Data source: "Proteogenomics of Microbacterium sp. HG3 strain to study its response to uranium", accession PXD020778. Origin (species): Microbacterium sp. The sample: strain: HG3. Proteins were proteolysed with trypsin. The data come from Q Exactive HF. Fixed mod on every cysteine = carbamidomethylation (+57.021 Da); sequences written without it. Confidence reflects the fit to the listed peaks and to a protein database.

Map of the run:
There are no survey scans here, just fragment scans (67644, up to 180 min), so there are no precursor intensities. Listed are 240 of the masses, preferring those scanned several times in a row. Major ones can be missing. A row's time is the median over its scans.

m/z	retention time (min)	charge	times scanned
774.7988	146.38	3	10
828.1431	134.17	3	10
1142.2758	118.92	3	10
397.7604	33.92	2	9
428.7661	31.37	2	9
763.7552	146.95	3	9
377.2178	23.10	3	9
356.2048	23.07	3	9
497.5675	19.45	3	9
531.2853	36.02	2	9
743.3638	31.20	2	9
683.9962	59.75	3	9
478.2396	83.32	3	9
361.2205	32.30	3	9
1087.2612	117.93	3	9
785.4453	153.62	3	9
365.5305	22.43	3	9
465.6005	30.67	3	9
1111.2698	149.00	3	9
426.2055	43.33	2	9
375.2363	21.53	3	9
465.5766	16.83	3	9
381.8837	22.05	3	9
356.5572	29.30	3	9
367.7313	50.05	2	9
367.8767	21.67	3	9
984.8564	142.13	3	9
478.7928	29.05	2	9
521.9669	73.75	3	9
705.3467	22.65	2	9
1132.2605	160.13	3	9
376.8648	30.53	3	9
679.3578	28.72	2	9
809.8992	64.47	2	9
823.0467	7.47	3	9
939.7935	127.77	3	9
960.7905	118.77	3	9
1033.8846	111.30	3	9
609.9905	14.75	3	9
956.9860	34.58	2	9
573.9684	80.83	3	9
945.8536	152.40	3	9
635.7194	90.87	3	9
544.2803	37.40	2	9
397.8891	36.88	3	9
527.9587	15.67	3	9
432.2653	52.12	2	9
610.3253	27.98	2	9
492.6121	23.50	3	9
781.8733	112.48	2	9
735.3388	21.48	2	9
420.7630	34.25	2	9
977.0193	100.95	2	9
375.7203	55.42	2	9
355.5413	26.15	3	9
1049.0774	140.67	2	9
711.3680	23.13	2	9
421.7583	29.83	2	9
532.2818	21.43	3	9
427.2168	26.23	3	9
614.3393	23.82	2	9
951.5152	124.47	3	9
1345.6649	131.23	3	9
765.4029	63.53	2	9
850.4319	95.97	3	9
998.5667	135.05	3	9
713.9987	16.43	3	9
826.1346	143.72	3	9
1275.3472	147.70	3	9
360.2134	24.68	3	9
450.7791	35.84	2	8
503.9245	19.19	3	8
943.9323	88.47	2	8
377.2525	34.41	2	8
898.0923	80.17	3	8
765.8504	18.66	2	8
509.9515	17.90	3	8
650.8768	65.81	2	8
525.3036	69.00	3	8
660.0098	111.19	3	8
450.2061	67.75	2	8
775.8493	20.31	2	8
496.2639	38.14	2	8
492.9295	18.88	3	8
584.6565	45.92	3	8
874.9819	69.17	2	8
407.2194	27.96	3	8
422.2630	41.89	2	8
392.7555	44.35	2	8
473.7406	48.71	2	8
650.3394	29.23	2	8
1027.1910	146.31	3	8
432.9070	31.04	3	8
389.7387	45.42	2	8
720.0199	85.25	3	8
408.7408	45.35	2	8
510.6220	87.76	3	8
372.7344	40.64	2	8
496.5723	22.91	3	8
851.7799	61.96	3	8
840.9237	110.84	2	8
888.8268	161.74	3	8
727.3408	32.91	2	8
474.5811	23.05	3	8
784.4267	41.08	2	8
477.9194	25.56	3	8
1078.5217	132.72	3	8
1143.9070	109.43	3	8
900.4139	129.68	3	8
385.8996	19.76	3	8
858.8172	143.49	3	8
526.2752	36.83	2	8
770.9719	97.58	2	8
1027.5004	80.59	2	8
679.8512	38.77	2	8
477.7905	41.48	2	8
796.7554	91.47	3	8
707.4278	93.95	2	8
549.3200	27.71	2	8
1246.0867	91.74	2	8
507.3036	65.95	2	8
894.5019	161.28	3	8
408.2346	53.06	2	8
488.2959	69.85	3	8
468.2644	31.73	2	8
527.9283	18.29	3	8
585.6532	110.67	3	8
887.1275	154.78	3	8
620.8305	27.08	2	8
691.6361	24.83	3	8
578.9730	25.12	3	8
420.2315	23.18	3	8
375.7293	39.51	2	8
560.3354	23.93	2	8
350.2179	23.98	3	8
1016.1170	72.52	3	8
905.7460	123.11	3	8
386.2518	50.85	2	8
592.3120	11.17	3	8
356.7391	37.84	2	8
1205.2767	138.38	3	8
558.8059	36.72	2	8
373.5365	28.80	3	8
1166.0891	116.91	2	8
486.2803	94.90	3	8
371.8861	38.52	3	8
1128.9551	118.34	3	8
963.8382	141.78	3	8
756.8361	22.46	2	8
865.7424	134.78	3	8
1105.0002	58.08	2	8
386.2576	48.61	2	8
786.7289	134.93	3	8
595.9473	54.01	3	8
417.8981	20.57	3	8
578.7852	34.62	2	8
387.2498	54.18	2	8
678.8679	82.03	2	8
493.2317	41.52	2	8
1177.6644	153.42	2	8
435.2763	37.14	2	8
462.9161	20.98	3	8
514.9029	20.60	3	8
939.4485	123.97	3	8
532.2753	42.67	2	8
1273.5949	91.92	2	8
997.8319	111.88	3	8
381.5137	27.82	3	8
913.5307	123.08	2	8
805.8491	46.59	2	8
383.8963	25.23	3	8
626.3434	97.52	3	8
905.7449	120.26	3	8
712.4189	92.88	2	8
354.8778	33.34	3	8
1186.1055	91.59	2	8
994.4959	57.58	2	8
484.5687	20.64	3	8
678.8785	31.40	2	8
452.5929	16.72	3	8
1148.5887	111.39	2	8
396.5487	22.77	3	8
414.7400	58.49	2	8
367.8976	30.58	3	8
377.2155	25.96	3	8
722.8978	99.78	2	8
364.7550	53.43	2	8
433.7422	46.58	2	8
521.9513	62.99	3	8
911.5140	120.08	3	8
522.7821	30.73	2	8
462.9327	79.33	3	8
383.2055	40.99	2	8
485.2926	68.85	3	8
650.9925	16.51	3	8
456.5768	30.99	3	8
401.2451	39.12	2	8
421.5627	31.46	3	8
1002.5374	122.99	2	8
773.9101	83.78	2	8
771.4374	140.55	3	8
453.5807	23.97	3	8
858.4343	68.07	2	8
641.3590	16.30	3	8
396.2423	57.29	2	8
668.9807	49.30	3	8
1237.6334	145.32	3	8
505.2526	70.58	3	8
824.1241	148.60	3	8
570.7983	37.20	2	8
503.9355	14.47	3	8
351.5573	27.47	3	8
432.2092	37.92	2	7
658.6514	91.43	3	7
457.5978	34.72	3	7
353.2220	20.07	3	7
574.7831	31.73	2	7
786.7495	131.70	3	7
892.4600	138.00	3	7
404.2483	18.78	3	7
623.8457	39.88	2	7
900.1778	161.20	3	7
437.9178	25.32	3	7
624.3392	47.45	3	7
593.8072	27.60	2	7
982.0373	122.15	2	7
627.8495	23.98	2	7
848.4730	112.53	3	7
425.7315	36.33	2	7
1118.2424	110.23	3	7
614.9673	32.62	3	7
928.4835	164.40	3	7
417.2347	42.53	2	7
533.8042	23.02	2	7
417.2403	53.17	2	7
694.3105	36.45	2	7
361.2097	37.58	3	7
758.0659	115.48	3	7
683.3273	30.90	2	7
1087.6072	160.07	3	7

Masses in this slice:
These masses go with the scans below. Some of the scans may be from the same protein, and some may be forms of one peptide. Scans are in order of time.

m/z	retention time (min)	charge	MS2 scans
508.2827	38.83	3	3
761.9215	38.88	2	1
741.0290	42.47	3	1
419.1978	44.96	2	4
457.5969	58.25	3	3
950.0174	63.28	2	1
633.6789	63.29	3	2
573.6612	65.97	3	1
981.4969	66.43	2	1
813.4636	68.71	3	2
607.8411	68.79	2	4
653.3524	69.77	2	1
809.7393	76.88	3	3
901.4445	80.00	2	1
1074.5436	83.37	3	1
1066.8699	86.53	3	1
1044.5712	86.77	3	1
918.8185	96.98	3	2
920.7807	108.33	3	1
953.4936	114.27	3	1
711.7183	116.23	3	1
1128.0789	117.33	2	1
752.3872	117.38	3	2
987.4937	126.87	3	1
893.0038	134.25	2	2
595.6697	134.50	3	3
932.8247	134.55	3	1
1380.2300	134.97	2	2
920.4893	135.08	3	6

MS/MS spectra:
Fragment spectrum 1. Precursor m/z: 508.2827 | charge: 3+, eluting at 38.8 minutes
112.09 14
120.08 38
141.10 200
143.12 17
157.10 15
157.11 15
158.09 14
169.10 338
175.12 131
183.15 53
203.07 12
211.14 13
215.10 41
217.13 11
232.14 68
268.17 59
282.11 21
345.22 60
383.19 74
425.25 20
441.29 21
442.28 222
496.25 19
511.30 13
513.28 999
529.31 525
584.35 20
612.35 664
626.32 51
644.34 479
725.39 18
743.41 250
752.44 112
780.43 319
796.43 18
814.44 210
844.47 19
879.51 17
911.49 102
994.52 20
Ranking:
- RIAGDVPAVDSPIGR | 60%
- RVAGEVPAVDSPIGR | 35%
The fragments do not clearly separate these candidates.
Interpreted peaks (best match):
  513.28 b5
  612.35 b6
  529.31 y5
  644.34 y6
  169.10 int. PA
  780.43 b8
  743.41 y7
  442.28 y4
  814.44 y8
  141.10 int. PA-CO
  175.12 y1
  752.44 a8
  911.49 y9
  383.19 int. DVPA
  232.14 y2
  345.22 y3
  268.17 int. VPA
  183.15 int. PI-CO
  626.32 y6-H2O
  215.10 int. DV
  425.25 y4-NH3
  584.35 a6
  496.25 b5-NH3
  725.39 y7-H2O
  796.43 y8-H2O
  157.11 y1-H2O
  158.09 y1-NH3
  112.09 imm(R-NH3)
  211.14 int. PI
  511.30 y5-H2O
  203.07 int. DS

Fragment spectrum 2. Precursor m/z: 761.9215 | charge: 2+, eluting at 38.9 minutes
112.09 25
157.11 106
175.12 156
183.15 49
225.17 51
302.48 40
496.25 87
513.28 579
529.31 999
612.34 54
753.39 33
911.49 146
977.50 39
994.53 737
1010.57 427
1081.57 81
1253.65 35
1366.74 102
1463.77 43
Ranking:
- RIAGDVPAVDSPIGR | 98%
Interpreted peaks:
  529.31 y5
  994.53 b10
  513.28 b5
  1010.57 y10
  175.12 y1
  911.49 y9
  157.11 y1-H2O
  1366.74 y14
  496.25 b5-NH3
  1081.57 b11
  612.34 b6
  977.50 b10-NH3
  1253.65 y13
  112.09 imm(R-NH3)

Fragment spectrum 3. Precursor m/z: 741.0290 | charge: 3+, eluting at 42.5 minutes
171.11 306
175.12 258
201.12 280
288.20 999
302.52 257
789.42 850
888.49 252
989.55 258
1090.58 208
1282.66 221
Ranking:
- HDRLHDNDQTTVTVWDLR | 90%
Interpreted peaks:
  288.20 y2
  789.42 y6
  201.12 int. TV
  175.12 y1
  989.55 y8
  888.49 y7
  1090.58 y9

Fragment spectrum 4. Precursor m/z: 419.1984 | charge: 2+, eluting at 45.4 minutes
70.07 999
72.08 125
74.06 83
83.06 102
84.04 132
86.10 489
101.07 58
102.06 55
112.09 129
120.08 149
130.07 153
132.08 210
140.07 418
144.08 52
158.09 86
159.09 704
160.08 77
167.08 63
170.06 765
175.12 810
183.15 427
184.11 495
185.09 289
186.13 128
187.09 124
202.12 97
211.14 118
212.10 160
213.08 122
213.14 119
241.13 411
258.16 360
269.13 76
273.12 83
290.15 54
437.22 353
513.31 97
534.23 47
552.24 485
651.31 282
Ranking: unidentified

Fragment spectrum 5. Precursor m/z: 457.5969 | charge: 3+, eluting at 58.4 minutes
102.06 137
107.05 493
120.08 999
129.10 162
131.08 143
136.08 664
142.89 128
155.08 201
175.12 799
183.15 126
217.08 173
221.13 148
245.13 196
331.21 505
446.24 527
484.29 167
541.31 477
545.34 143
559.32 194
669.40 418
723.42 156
Ranking:
- RLVDGLSALDGVR | 75%
- RLVDGLSAIDGVR | 25%
Mass alone cannot separate the I and L versions.
Interpreted peaks (best match):
  175.12 y1
  446.24 y4
  331.21 y3
  541.31 b5
  559.32 y5
  484.29 b4
  723.42 b7-H2O

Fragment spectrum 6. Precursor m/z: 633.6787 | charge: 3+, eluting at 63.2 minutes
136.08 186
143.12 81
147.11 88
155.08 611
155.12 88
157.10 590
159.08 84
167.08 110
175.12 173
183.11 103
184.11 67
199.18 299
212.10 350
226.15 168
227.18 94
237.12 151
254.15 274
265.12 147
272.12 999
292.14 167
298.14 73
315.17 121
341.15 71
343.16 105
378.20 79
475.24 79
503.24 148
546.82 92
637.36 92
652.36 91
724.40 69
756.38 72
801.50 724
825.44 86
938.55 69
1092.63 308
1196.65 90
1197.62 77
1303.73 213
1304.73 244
Ranking:
- GVDAPGVPNPGHPFVLVAR | 90%
Interpreted peaks:
  272.12 b3
  801.50 y7
  155.08 int. PG
  157.10 b2
  212.10 int. PN
  1092.63 y10
  254.15 int. PGV
  1304.73 y12 iso1
  1303.73 y12
  175.12 y1
  292.14 int. PGH
  503.24 int. PNPGH
  315.17 a4
  343.16 b4
  546.82 y10(2+)
  652.36 y12(2+)
  341.15 int. DAPG
  938.55 y8
  184.11 int. PN-CO

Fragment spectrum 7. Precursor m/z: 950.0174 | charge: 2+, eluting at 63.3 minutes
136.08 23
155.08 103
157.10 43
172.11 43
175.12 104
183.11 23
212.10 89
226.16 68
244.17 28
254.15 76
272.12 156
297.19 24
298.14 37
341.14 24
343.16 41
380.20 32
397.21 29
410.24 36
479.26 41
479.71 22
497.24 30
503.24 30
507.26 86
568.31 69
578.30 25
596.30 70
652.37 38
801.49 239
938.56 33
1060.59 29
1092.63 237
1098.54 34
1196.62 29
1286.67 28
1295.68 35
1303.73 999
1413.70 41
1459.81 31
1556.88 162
Same neutral mass as scan 6, at another charge and at about the same time. Recurring here: that scan's b3, b4, y1, y7, y8, y10, y12 and y12(2+).
Ranking:
- GVDAPGVPNPGHPFVLVAR | 99%
Interpreted peaks:
  1303.73 y12
  801.49 y7
  1092.63 y10
  1556.88 y15
  272.12 b3
  175.12 y1
  155.08 int. PG
  212.10 int. PN
  254.15 int. PGV
  596.30 b7
  568.31 a7
  157.10 b2
  343.16 b4
  652.37 y12(2+)
  1098.54 b12
  938.56 y8
  1459.81 y14
  503.24 int. PNPGH
  497.24 b6
  578.30 b7-H2O
  341.14 int. DAPG

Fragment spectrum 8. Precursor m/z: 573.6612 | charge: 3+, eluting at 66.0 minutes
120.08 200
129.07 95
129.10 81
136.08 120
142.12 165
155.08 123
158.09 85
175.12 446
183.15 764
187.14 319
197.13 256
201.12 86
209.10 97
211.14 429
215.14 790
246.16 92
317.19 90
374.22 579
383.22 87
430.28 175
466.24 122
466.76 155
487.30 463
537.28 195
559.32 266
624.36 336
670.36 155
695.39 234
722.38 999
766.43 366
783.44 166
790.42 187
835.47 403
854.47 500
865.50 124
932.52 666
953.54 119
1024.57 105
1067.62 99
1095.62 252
Ranking:
- VDRDALLAVAAHIGAAR | 99%
Interpreted peaks:
  374.22 y4
  854.47 b8
  487.30 y5
  175.12 y1
  766.43 y8
  624.36 y6
  1095.62 b11
  695.39 y7
  783.44 b7
  670.36 b6
  865.50 y9
  953.54 b9
  1024.57 b10
  1067.62 a11
  246.16 y2
  317.19 y3
  383.22 b7-H2O(2+)
  158.09 y1-NH3
Another precursor seems to contribute: LTPLYELAAR (2+, m/z 573.83): b2 215.14, y4 430.28, y5 559.32, y6 722.38, y7 835.47, y8 932.52

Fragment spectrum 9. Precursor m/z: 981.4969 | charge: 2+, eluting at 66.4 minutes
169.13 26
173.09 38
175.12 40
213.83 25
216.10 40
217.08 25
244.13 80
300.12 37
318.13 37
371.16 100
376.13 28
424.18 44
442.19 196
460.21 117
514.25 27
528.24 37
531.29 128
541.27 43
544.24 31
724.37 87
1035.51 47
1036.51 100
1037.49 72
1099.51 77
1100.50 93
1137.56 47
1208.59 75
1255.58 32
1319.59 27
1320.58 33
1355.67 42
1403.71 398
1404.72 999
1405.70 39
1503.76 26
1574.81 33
Ranking:
- SETAAVPVAVCQFAPTASR | 90%
Interpreted peaks:
  1403.71 y13
  442.19 b5-H2O
  531.29 y5
  460.21 b5
  371.16 b4-H2O
  244.13 int. TAA
  1037.49 y9
  541.27 b6-H2O
  175.12 y1
  300.12 b3-H2O
  318.13 b3
  217.08 b2

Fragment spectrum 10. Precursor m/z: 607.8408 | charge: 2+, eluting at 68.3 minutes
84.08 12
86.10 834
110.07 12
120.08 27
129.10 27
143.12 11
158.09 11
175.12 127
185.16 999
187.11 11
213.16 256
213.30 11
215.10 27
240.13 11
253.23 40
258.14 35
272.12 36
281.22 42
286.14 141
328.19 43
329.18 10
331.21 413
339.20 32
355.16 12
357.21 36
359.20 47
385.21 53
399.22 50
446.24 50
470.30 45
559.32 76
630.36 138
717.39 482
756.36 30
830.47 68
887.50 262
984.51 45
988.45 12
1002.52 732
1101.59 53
Ranking:
- LVDGLSALDGVR | 75%
- LVDGLSAIDGVR | 25%
Mass alone cannot separate the I and L versions.
Interpreted peaks (best match):
  185.16 a2
  86.10 imm(L/I)
  1002.52 y10
  717.39 y7
  331.21 y3
  887.50 y9
  213.16 b2
  286.14 int. DGL
  630.36 y6
  175.12 y1
  559.32 y5
  830.47 y8
  1101.59 y11
  385.21 b4
  446.24 y4
  984.51 y10-H2O
  328.19 b3
  272.12 int. VDG
  357.21 a4
  258.14 int. GLS
  215.10 int. VD
  240.13 int. GLS-H2O
  158.09 y1-NH3
  187.11 int. VD-CO
  329.18 int. GLSA

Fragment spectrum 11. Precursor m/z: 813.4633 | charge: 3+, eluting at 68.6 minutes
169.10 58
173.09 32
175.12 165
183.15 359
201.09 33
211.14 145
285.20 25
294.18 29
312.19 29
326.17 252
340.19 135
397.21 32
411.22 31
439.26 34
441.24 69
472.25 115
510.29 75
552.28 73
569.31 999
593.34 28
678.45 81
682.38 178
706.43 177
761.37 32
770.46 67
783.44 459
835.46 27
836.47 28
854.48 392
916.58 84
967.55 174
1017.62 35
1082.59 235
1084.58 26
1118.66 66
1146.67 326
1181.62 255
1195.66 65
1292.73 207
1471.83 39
Ranking:
- RKGPGPLPITEPIDLATLPPAER | 99%
Interpreted peaks:
  569.31 y5
  783.44 y7
  854.48 y8
  183.15 int. PL-CO
  1146.67 b11
  326.17 int. PID
  1082.59 y10
  1292.73 y12
  682.38 y6
  706.43 b7
  967.55 y9
  175.12 y1
  211.14 int. PL
  340.19 int. EPI
  472.25 y4
  916.58 b9
  678.45 a7
  510.29 int. PIDLA
  552.28 y5-NH3
  441.24 int. PITE
  1195.66 y11
  169.10 int. PA
  1471.83 b14
  1017.62 b10
  201.09 int. AE
  173.09 int. AT
  294.18 int. PIT-H2O
  312.19 int. PIT
  836.47 y8-H2O
  285.20 b2

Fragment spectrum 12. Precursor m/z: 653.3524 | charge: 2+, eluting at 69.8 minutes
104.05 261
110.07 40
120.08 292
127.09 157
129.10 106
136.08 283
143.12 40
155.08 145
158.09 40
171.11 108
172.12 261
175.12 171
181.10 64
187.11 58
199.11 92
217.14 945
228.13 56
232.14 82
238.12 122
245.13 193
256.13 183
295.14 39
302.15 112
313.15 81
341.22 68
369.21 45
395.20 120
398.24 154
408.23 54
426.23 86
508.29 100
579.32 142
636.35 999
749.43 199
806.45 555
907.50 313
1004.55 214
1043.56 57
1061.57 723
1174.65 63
Ranking:
- MLGPTGIGALYGR | 99%
Interpreted peaks:
  636.35 y6
  217.14 a2
  1061.57 y11
  806.45 y8
  907.50 y9
  136.08 imm(Y)
  104.05 imm(M)
  1004.55 y10
  749.43 y7
  245.13 b2
  256.13 int. GPT
  175.12 y1
  127.09 int. GP-CO
  155.08 int. GP
  579.32 y5
  238.12 int. GPT-H2O
  395.20 y3
  302.15 b3
  171.11 int. LG
  508.29 y4
  199.11 int. PT
  426.23 int. PTGIG
  232.14 y2
  313.15 int. GPTG
  181.10 int. PT-H2O
  1174.65 y12
  1043.56 y11-H2O
  228.13 int. GIG
  369.21 int. LGPT
  143.12 int. LG-CO
  158.09 y1-NH3

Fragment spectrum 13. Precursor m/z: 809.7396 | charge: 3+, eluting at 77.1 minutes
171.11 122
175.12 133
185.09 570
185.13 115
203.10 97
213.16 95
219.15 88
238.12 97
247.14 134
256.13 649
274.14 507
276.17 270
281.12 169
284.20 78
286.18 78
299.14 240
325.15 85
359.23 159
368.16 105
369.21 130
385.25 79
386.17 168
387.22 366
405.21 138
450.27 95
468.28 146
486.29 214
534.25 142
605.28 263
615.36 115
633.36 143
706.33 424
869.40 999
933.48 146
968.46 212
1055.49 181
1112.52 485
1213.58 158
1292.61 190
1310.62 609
Ranking:
- TTALVFVSPSNPTGSVYTAEETR | 99%
Interpreted peaks:
  869.40 y7
  256.13 b3-H2O
  1310.62 y12
  185.09 b2-H2O
  274.14 b3
  1112.52 y10
  706.33 y6
  387.22 b4
  276.17 y2
  605.28 y5
  299.14 int. PSN
  486.29 b5
  968.46 y8
  1292.61 y12-H2O
  1055.49 y9
  281.12 int. PSN-H2O
  386.17 int. SPSN
  359.23 a4
  1213.58 y11
  468.28 b5-H2O
  633.36 b6
  534.25 y4
  405.21 y3
  247.14 int. VF
  175.12 y1
  369.21 b4-H2O
  185.13 int. AL
  615.36 b6-H2O
  203.10 b2
  213.16 int. LV
  219.15 int. VF-CO
  385.25 int. TALV
  286.18 int. TAL
  284.20 int. ALV

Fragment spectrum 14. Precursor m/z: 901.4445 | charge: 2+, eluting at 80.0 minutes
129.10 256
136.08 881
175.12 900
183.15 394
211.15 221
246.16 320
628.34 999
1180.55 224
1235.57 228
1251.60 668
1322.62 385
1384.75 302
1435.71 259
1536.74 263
Ranking:
- GAHTLAAEATELFEDAR | 90%
Interpreted peaks:
  175.12 y1
  1251.60 y11
  1322.62 y12
  246.16 y2
  1536.74 y14
  1435.71 y13
  1180.55 y10

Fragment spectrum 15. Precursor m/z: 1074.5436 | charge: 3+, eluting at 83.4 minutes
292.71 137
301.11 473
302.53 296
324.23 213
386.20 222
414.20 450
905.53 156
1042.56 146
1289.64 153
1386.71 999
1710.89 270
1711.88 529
Ranking:
- DGAGLVDDEPIIVTDPNLPPVALTEEHHEK at M+1 | 55%
Interpreted peaks:
  1386.71 y12
  1711.88 y15 iso1
  301.11 b4
  414.20 b5
  1710.89 y15
  386.20 a5
  324.23 int. PII
  1289.64 y11

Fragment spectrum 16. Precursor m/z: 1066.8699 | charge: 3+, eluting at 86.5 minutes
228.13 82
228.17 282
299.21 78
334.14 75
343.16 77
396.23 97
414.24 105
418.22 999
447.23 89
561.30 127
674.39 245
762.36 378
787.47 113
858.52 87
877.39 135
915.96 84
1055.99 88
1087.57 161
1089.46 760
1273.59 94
Ranking:
- VKADFILANDPDADRLAVAIPDDSAADGWR at M+1 | 85%
Interpreted peaks:
  418.22 y3
  1089.46 y10
  762.36 y7
  228.17 b2
  674.39 b6
  1087.57 b10
  877.39 y8
  561.30 b5
  787.47 b7
  414.24 b4
  396.23 b4-H2O
  1273.59 y12
  447.23 int. ADFI
  1055.99 y20(2+)
  858.52 b8
  299.21 b3
  334.14 int. ADF

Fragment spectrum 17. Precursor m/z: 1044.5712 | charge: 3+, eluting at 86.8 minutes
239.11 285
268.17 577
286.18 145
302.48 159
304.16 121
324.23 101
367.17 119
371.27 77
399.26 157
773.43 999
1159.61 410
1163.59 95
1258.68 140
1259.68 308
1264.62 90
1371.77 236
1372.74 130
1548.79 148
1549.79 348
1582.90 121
Ranking: no reliable match

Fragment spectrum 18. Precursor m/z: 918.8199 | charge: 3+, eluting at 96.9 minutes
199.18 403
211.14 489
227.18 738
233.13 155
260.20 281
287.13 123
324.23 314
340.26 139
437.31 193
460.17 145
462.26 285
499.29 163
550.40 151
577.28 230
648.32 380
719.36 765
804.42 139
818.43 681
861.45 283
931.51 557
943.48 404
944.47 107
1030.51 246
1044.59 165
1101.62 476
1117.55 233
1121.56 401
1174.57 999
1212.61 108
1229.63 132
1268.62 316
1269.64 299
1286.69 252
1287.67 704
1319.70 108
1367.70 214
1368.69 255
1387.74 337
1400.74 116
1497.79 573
Ranking:
- KEQISFAGPYFVTGQGLLVAADSDIK | 99%
Interpreted peaks:
  719.36 y7
  818.43 y8
  931.51 y9
  1101.62 y11
  1121.56 b10
  648.32 y6
  1387.74 y14
  1268.62 b11
  462.26 y4
  861.45 b8
  260.20 y2
  1368.69 b12 iso1
  1286.69 y13
  577.28 y5
  1367.70 b12
  1044.59 y10
  499.29 b4
  804.42 b7
  287.13 int. TGQ
Another precursor seems to contribute: LILPILGSSPEQAITER (2+, m/z 919.03): b2 227.18, b3 340.26, b4 437.31, b5 550.40, y8 943.48, y9 1030.51, y10 1117.55, y11 1174.57, y13 1400.74, y14 1497.79

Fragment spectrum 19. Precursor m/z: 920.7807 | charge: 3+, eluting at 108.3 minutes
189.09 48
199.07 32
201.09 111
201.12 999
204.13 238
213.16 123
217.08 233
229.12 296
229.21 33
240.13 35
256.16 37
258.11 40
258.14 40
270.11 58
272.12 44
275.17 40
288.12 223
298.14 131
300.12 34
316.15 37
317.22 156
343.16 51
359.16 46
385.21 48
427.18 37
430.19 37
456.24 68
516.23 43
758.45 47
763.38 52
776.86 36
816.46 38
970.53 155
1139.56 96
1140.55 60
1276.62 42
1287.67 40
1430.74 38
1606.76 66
Ranking:
- DISEAAAEIAALAEEHGGYVESTEIGK | 90%
Interpreted peaks:
  201.12 a2
  229.12 b2
  204.13 y2
  217.08 int. SE
  288.12 int. SEA
  317.22 y3
  298.14 b3-H2O
  201.09 int. EA
  1139.56 y11
  270.11 int. SEA-H2O
  763.38 y7
  343.16 int. EAAA
  385.21 int. AAEI
  189.09 int. ST
  272.12 int. EAA
  516.23 b5
  1276.62 y12
  427.18 b4-H2O
  256.16 int. IAA
  316.15 b3
  199.07 int. SE-H2O

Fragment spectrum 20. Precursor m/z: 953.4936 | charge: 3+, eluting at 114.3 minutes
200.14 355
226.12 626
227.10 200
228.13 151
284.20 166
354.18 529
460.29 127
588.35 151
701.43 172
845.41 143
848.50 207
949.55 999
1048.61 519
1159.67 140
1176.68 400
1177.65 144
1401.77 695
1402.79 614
Ranking:
- NLLDEM[Oxidation]LGDPELTPQQVTFLQATIR | 90%
Interpreted peaks:
  949.55 y8
  1401.77 y12
  226.12 int. PQ
  354.18 int. PQQ
  1048.61 y9
  1176.68 y10
  200.14 a2
  848.50 y7
  227.10 int. PE
  701.43 y6
  228.13 b2
  588.35 y5
  845.41 b7
  460.29 y4

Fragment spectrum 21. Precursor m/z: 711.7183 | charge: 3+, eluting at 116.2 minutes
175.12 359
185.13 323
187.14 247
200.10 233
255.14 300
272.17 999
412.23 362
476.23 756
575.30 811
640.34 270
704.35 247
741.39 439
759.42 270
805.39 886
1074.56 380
Ranking:
- VSQAIALAAAVGYLTEVGM[Oxidation]PR | 90%
Interpreted peaks:
  272.17 y2
  805.39 y7
  575.30 y5
  476.23 y4
  741.39 y7-CH4SO
  1074.56 y10-CH4SO
  175.12 y1
  185.13 int. AI
  255.14 y2-NH3
  704.35 y6
  200.10 int. QA

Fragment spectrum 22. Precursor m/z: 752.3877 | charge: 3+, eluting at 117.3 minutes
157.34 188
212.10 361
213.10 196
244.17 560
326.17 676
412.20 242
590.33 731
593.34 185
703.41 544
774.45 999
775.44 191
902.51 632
Ranking:
- FGSDAPVAPLDPWQAISAAVSR | 60%
Interpreted peaks:
  774.45 y8
  590.33 y6
  326.17 int. PLD
  902.51 y9
  703.41 y7
  412.20 int. PWQ

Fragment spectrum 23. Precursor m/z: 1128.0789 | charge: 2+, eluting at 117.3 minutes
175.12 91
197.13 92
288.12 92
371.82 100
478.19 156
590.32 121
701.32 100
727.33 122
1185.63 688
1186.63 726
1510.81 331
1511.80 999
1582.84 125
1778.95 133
Ranking:
- FGSDAPVAPLDPWQAISAAVSR | 60%
Interpreted peaks:
  1186.63 y11 iso1
  1185.63 y11
  1510.81 y14
  478.19 b5
  727.33 b8-H2O
  590.32 y6
  175.12 y1

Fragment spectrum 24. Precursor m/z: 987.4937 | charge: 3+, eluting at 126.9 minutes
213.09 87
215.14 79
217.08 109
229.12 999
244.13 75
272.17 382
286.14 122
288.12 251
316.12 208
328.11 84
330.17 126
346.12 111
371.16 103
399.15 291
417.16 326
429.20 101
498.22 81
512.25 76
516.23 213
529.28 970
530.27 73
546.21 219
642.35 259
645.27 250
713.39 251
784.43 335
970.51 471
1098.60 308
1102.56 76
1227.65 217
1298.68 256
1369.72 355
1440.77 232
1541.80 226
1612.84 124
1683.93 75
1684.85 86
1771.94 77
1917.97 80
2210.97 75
Ranking:
- VETDAELDGIFSAATAAAEKWAALPAADR | 99%
Interpreted peaks:
  229.12 b2
  529.28 y5
  970.51 y9
  1369.72 y13
  784.43 y8
  417.16 int. ETDA
  1098.60 y10
  642.35 y6
  1298.68 y12
  713.39 y7
  288.12 int. TDA
  645.27 b6
  1440.77 y14
  1541.80 y15
  1227.65 y11
  516.23 b5
  316.12 int. DAE
  330.17 b3
  1612.84 y16
  286.14 int. LDG
  346.12 int. ETD
  217.08 int. TD
  429.20 int. DAEL
  328.11 int. ETD-H2O
  498.22 b5-H2O
  1917.97 y19
  512.25 y5-NH3
  244.13 int. AAT

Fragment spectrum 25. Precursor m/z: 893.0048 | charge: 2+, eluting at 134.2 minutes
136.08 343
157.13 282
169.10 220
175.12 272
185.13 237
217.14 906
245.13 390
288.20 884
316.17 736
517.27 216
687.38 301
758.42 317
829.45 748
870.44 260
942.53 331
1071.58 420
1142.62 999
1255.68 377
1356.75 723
Ranking:
- MIALTLAEIAAAVGGDLR | 99%
Interpreted peaks:
  1142.62 y12
  217.14 a2
  288.20 y2
  829.45 y9
  316.17 b3
  1356.75 y14
  1071.58 y11
  245.13 b2
  1255.68 y13
  942.53 y10
  758.42 y8
  687.38 y7
  157.13 int. IA-CO
  175.12 y1
  185.13 int. IA
  517.27 y5

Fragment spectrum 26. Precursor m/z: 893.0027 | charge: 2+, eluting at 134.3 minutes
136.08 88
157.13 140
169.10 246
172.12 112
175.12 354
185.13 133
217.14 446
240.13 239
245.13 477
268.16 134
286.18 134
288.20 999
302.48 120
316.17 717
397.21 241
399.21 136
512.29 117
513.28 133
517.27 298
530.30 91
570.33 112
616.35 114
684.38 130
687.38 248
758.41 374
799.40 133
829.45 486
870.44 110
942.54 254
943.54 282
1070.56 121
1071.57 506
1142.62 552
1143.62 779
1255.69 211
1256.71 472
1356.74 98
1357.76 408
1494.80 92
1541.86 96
Same precursor as scan 25 and at about the same time. Shared peaks include scan 25's y7, y8, y9, y10, y11, y12, y13 and y14.
Ranking:
- MIALTLAEIAAAVGGDLR | 99%
Interpreted peaks:
  288.20 y2
  1143.62 y12 iso1
  316.17 b3
  1142.62 y12
  1071.57 y11
  829.45 y9
  245.13 b2
  217.14 a2
  758.41 y8
  175.12 y1
  517.27 y5
  943.54 y10 iso1
  942.54 y10
  687.38 y7
  1255.69 y13
  157.13 int. IA-CO
  268.16 int. ALT-H2O
  286.18 int. ALT
  185.13 int. IA
  512.29 b5-H2O
  616.35 y6
  1356.74 y14
  530.30 b5

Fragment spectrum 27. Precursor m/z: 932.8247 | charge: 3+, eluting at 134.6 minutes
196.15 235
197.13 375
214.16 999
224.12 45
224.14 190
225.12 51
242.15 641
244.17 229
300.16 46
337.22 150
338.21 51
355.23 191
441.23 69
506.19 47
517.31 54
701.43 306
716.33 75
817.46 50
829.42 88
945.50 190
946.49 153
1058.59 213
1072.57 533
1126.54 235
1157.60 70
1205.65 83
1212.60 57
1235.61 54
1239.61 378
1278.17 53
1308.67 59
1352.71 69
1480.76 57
Ranking:
- DSLVSHLTSDALIQMLPTLESGMIPK | 60%
Interpreted peaks:
  1072.57 y10
  1239.61 b12
  1126.54 b11
  244.17 y2
  1352.71 b13
  441.23 int. PTLE
  1480.76 b14
  300.16 int. DAL
Another precursor seems to contribute: QILQGDDIADRVQHFIEDAISGVVR (3+, m/z 932.16): b2 242.15, b3 355.23, y7 701.43, y9 945.50, y10 1058.59, y11 1205.65

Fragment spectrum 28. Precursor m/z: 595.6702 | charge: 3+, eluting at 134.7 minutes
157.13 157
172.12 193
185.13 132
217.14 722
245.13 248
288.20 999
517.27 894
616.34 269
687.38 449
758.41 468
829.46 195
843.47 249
Same neutral mass as scan 26, at another charge and at about the same time. The peaks in common include scan 26's b2, y2, y5, y6, y7, y8 and y9.
Ranking:
- MIALTLAEIAAAVGGDLR | 90%
Interpreted peaks:
  288.20 y2
  517.27 y5
  217.14 a2
  758.41 y8
  687.38 y7
  616.34 y6
  843.47 b8
  245.13 b2
  829.46 y9
  157.13 int. IA-CO
  185.13 int. IA

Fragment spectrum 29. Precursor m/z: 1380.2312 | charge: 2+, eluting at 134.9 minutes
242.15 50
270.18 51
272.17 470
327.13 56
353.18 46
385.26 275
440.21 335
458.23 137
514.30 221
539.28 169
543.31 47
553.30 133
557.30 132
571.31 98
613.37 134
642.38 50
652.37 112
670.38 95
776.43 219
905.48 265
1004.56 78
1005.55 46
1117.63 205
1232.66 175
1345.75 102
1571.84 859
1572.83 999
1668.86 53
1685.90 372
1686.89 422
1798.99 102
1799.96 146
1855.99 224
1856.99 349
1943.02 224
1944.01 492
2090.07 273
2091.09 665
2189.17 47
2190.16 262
Ranking:
- LSEAGLVFSGLNPELDLVEYVELPR | 99%
Interpreted peaks:
  1572.83 y13 iso1
  1571.84 y13
  1944.01 y17 iso1
  272.17 y2
  1686.89 y14 iso1
  1685.90 y14
  1856.99 y16 iso1
  440.21 b5-H2O
  385.26 y3
  2090.07 y18
  905.48 y7
  1943.02 y17
  1855.99 y16
  514.30 y4
  776.43 y6
  1117.63 y9
  1232.66 y10
  458.23 b5
  613.37 y5
  553.30 b6-H2O
  652.37 b7-H2O
  1798.99 y15
  1345.75 y11
  571.31 b6
  670.38 b7
  1668.86 y14-NH3
  270.18 int. GLV
  642.38 a7
  242.15 int. AGL
  543.31 a6
  2189.17 y19

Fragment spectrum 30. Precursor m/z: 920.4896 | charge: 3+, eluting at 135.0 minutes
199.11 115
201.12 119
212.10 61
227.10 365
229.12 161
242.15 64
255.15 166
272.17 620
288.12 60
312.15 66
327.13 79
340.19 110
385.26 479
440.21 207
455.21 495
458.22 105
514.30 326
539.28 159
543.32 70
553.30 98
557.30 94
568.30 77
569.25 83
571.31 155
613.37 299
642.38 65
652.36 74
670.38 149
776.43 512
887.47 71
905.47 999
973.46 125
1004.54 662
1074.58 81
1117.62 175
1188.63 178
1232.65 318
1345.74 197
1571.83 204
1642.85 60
The same neutral mass as scan 29, in a different charge state and at about the same time. The peaks in common include that scan's y4, y5, y6, y7, y9, y10, y11 and y13.
Ranking:
- LSEAGLVFSGLNPELDLVEYVELPR | 99%
Interpreted peaks:
  905.47 y7
  1004.54 y8
  272.17 y2
  776.43 y6
  455.21 int. PELD
  385.26 y3
  227.10 int. PE
  514.30 y4
  1232.65 y10
  613.37 y5
  440.21 b5-H2O
  1571.83 y13
  1345.74 y11
  1188.63 b12
  1117.62 y9
  255.15 y2-NH3
  229.12 int. LD
  571.31 b6
  670.38 b7
  201.12 b2
  199.11 int. PE-CO
  340.19 int. PEL
  458.22 b5
  553.30 b6-H2O
  1074.58 b11
  568.30 int. PELDL
  652.36 b7-H2O
  887.47 y7-H2O
  312.15 b3-H2O
  642.38 a7
  242.15 int. AGL
  212.10 int. NP
  288.12 int. SEA

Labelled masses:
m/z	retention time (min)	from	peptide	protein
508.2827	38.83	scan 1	RIAGDVPAVDSPIGR (uncertain)	-
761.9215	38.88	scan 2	RIAGDVPAVDSPIGR	-
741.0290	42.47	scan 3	HDRLHDNDQTTVTVWDLR	-
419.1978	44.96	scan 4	unlabelled	-
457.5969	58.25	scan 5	RLVDGLSALDGVR (I or L uncertain)	Cysteine desulfurase (A0AAJ5VCG9)
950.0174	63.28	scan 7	GVDAPGVPNPGHPFVLVAR	-
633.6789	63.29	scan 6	GVDAPGVPNPGHPFVLVAR	-
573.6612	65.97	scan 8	VDRDALLAVAAHIGAAR	-
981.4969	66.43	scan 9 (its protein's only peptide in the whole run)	SETAAVPVAVCQFAPTASR	Carbon-nitrogen hydrolase family protein (A0ACD4B314) (rests on one peptide)
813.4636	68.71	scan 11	RKGPGPLPITEPIDLATLPPAER	-
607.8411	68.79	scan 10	LVDGLSALDGVR (I or L uncertain)	Cysteine desulfurase (A0AAJ5VCG9)
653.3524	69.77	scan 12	MLGPTGIGALYGR	Cysteine desulfurase (A0AAJ5VCG9)
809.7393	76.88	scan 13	TTALVFVSPSNPTGSVYTAEETR	-
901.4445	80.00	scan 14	GAHTLAAEATELFEDAR	Cysteine desulfurase (A0AAJ5VCG9)
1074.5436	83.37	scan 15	DGAGLVDDEPIIVTDPNLPPVALTEEHHEK at M+1 (uncertain)	-
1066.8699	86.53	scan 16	VKADFILANDPDADRLAVAIPDDSAADGWR at M+1	-
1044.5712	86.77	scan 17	unlabelled	-
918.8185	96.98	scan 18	KEQISFAGPYFVTGQGLLVAADSDIK	-
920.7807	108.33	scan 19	DISEAAAEIAALAEEHGGYVESTEIGK	-
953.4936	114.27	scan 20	NLLDEM[Oxidation]LGDPELTPQQVTFLQATIR	-
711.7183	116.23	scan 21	VSQAIALAAAVGYLTEVGM[Oxidation]PR	Cysteine desulfurase (A0AAJ5VCG9)
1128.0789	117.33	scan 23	FGSDAPVAPLDPWQAISAAVSR (uncertain)	-
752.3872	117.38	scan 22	FGSDAPVAPLDPWQAISAAVSR (uncertain)	-
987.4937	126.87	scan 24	VETDAELDGIFSAATAAAEKWAALPAADR	-
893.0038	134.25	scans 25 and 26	MIALTLAEIAAAVGGDLR	-
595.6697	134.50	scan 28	MIALTLAEIAAAVGGDLR	-
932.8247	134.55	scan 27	DSLVSHLTSDALIQMLPTLESGMIPK (uncertain)	-
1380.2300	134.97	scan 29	LSEAGLVFSGLNPELDLVEYVELPR	-
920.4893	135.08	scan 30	LSEAGLVFSGLNPELDLVEYVELPR	-

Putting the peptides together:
- Scans 5, 10, 12, 14 and 21: 5 peptides of Cysteine desulfurase (PWF71_03340, A0AAJ5VCG9, Microbacterium maritypicum). These scans cover residues 70-86, 251-263, 304-324 and 335-347 of its 435 residues.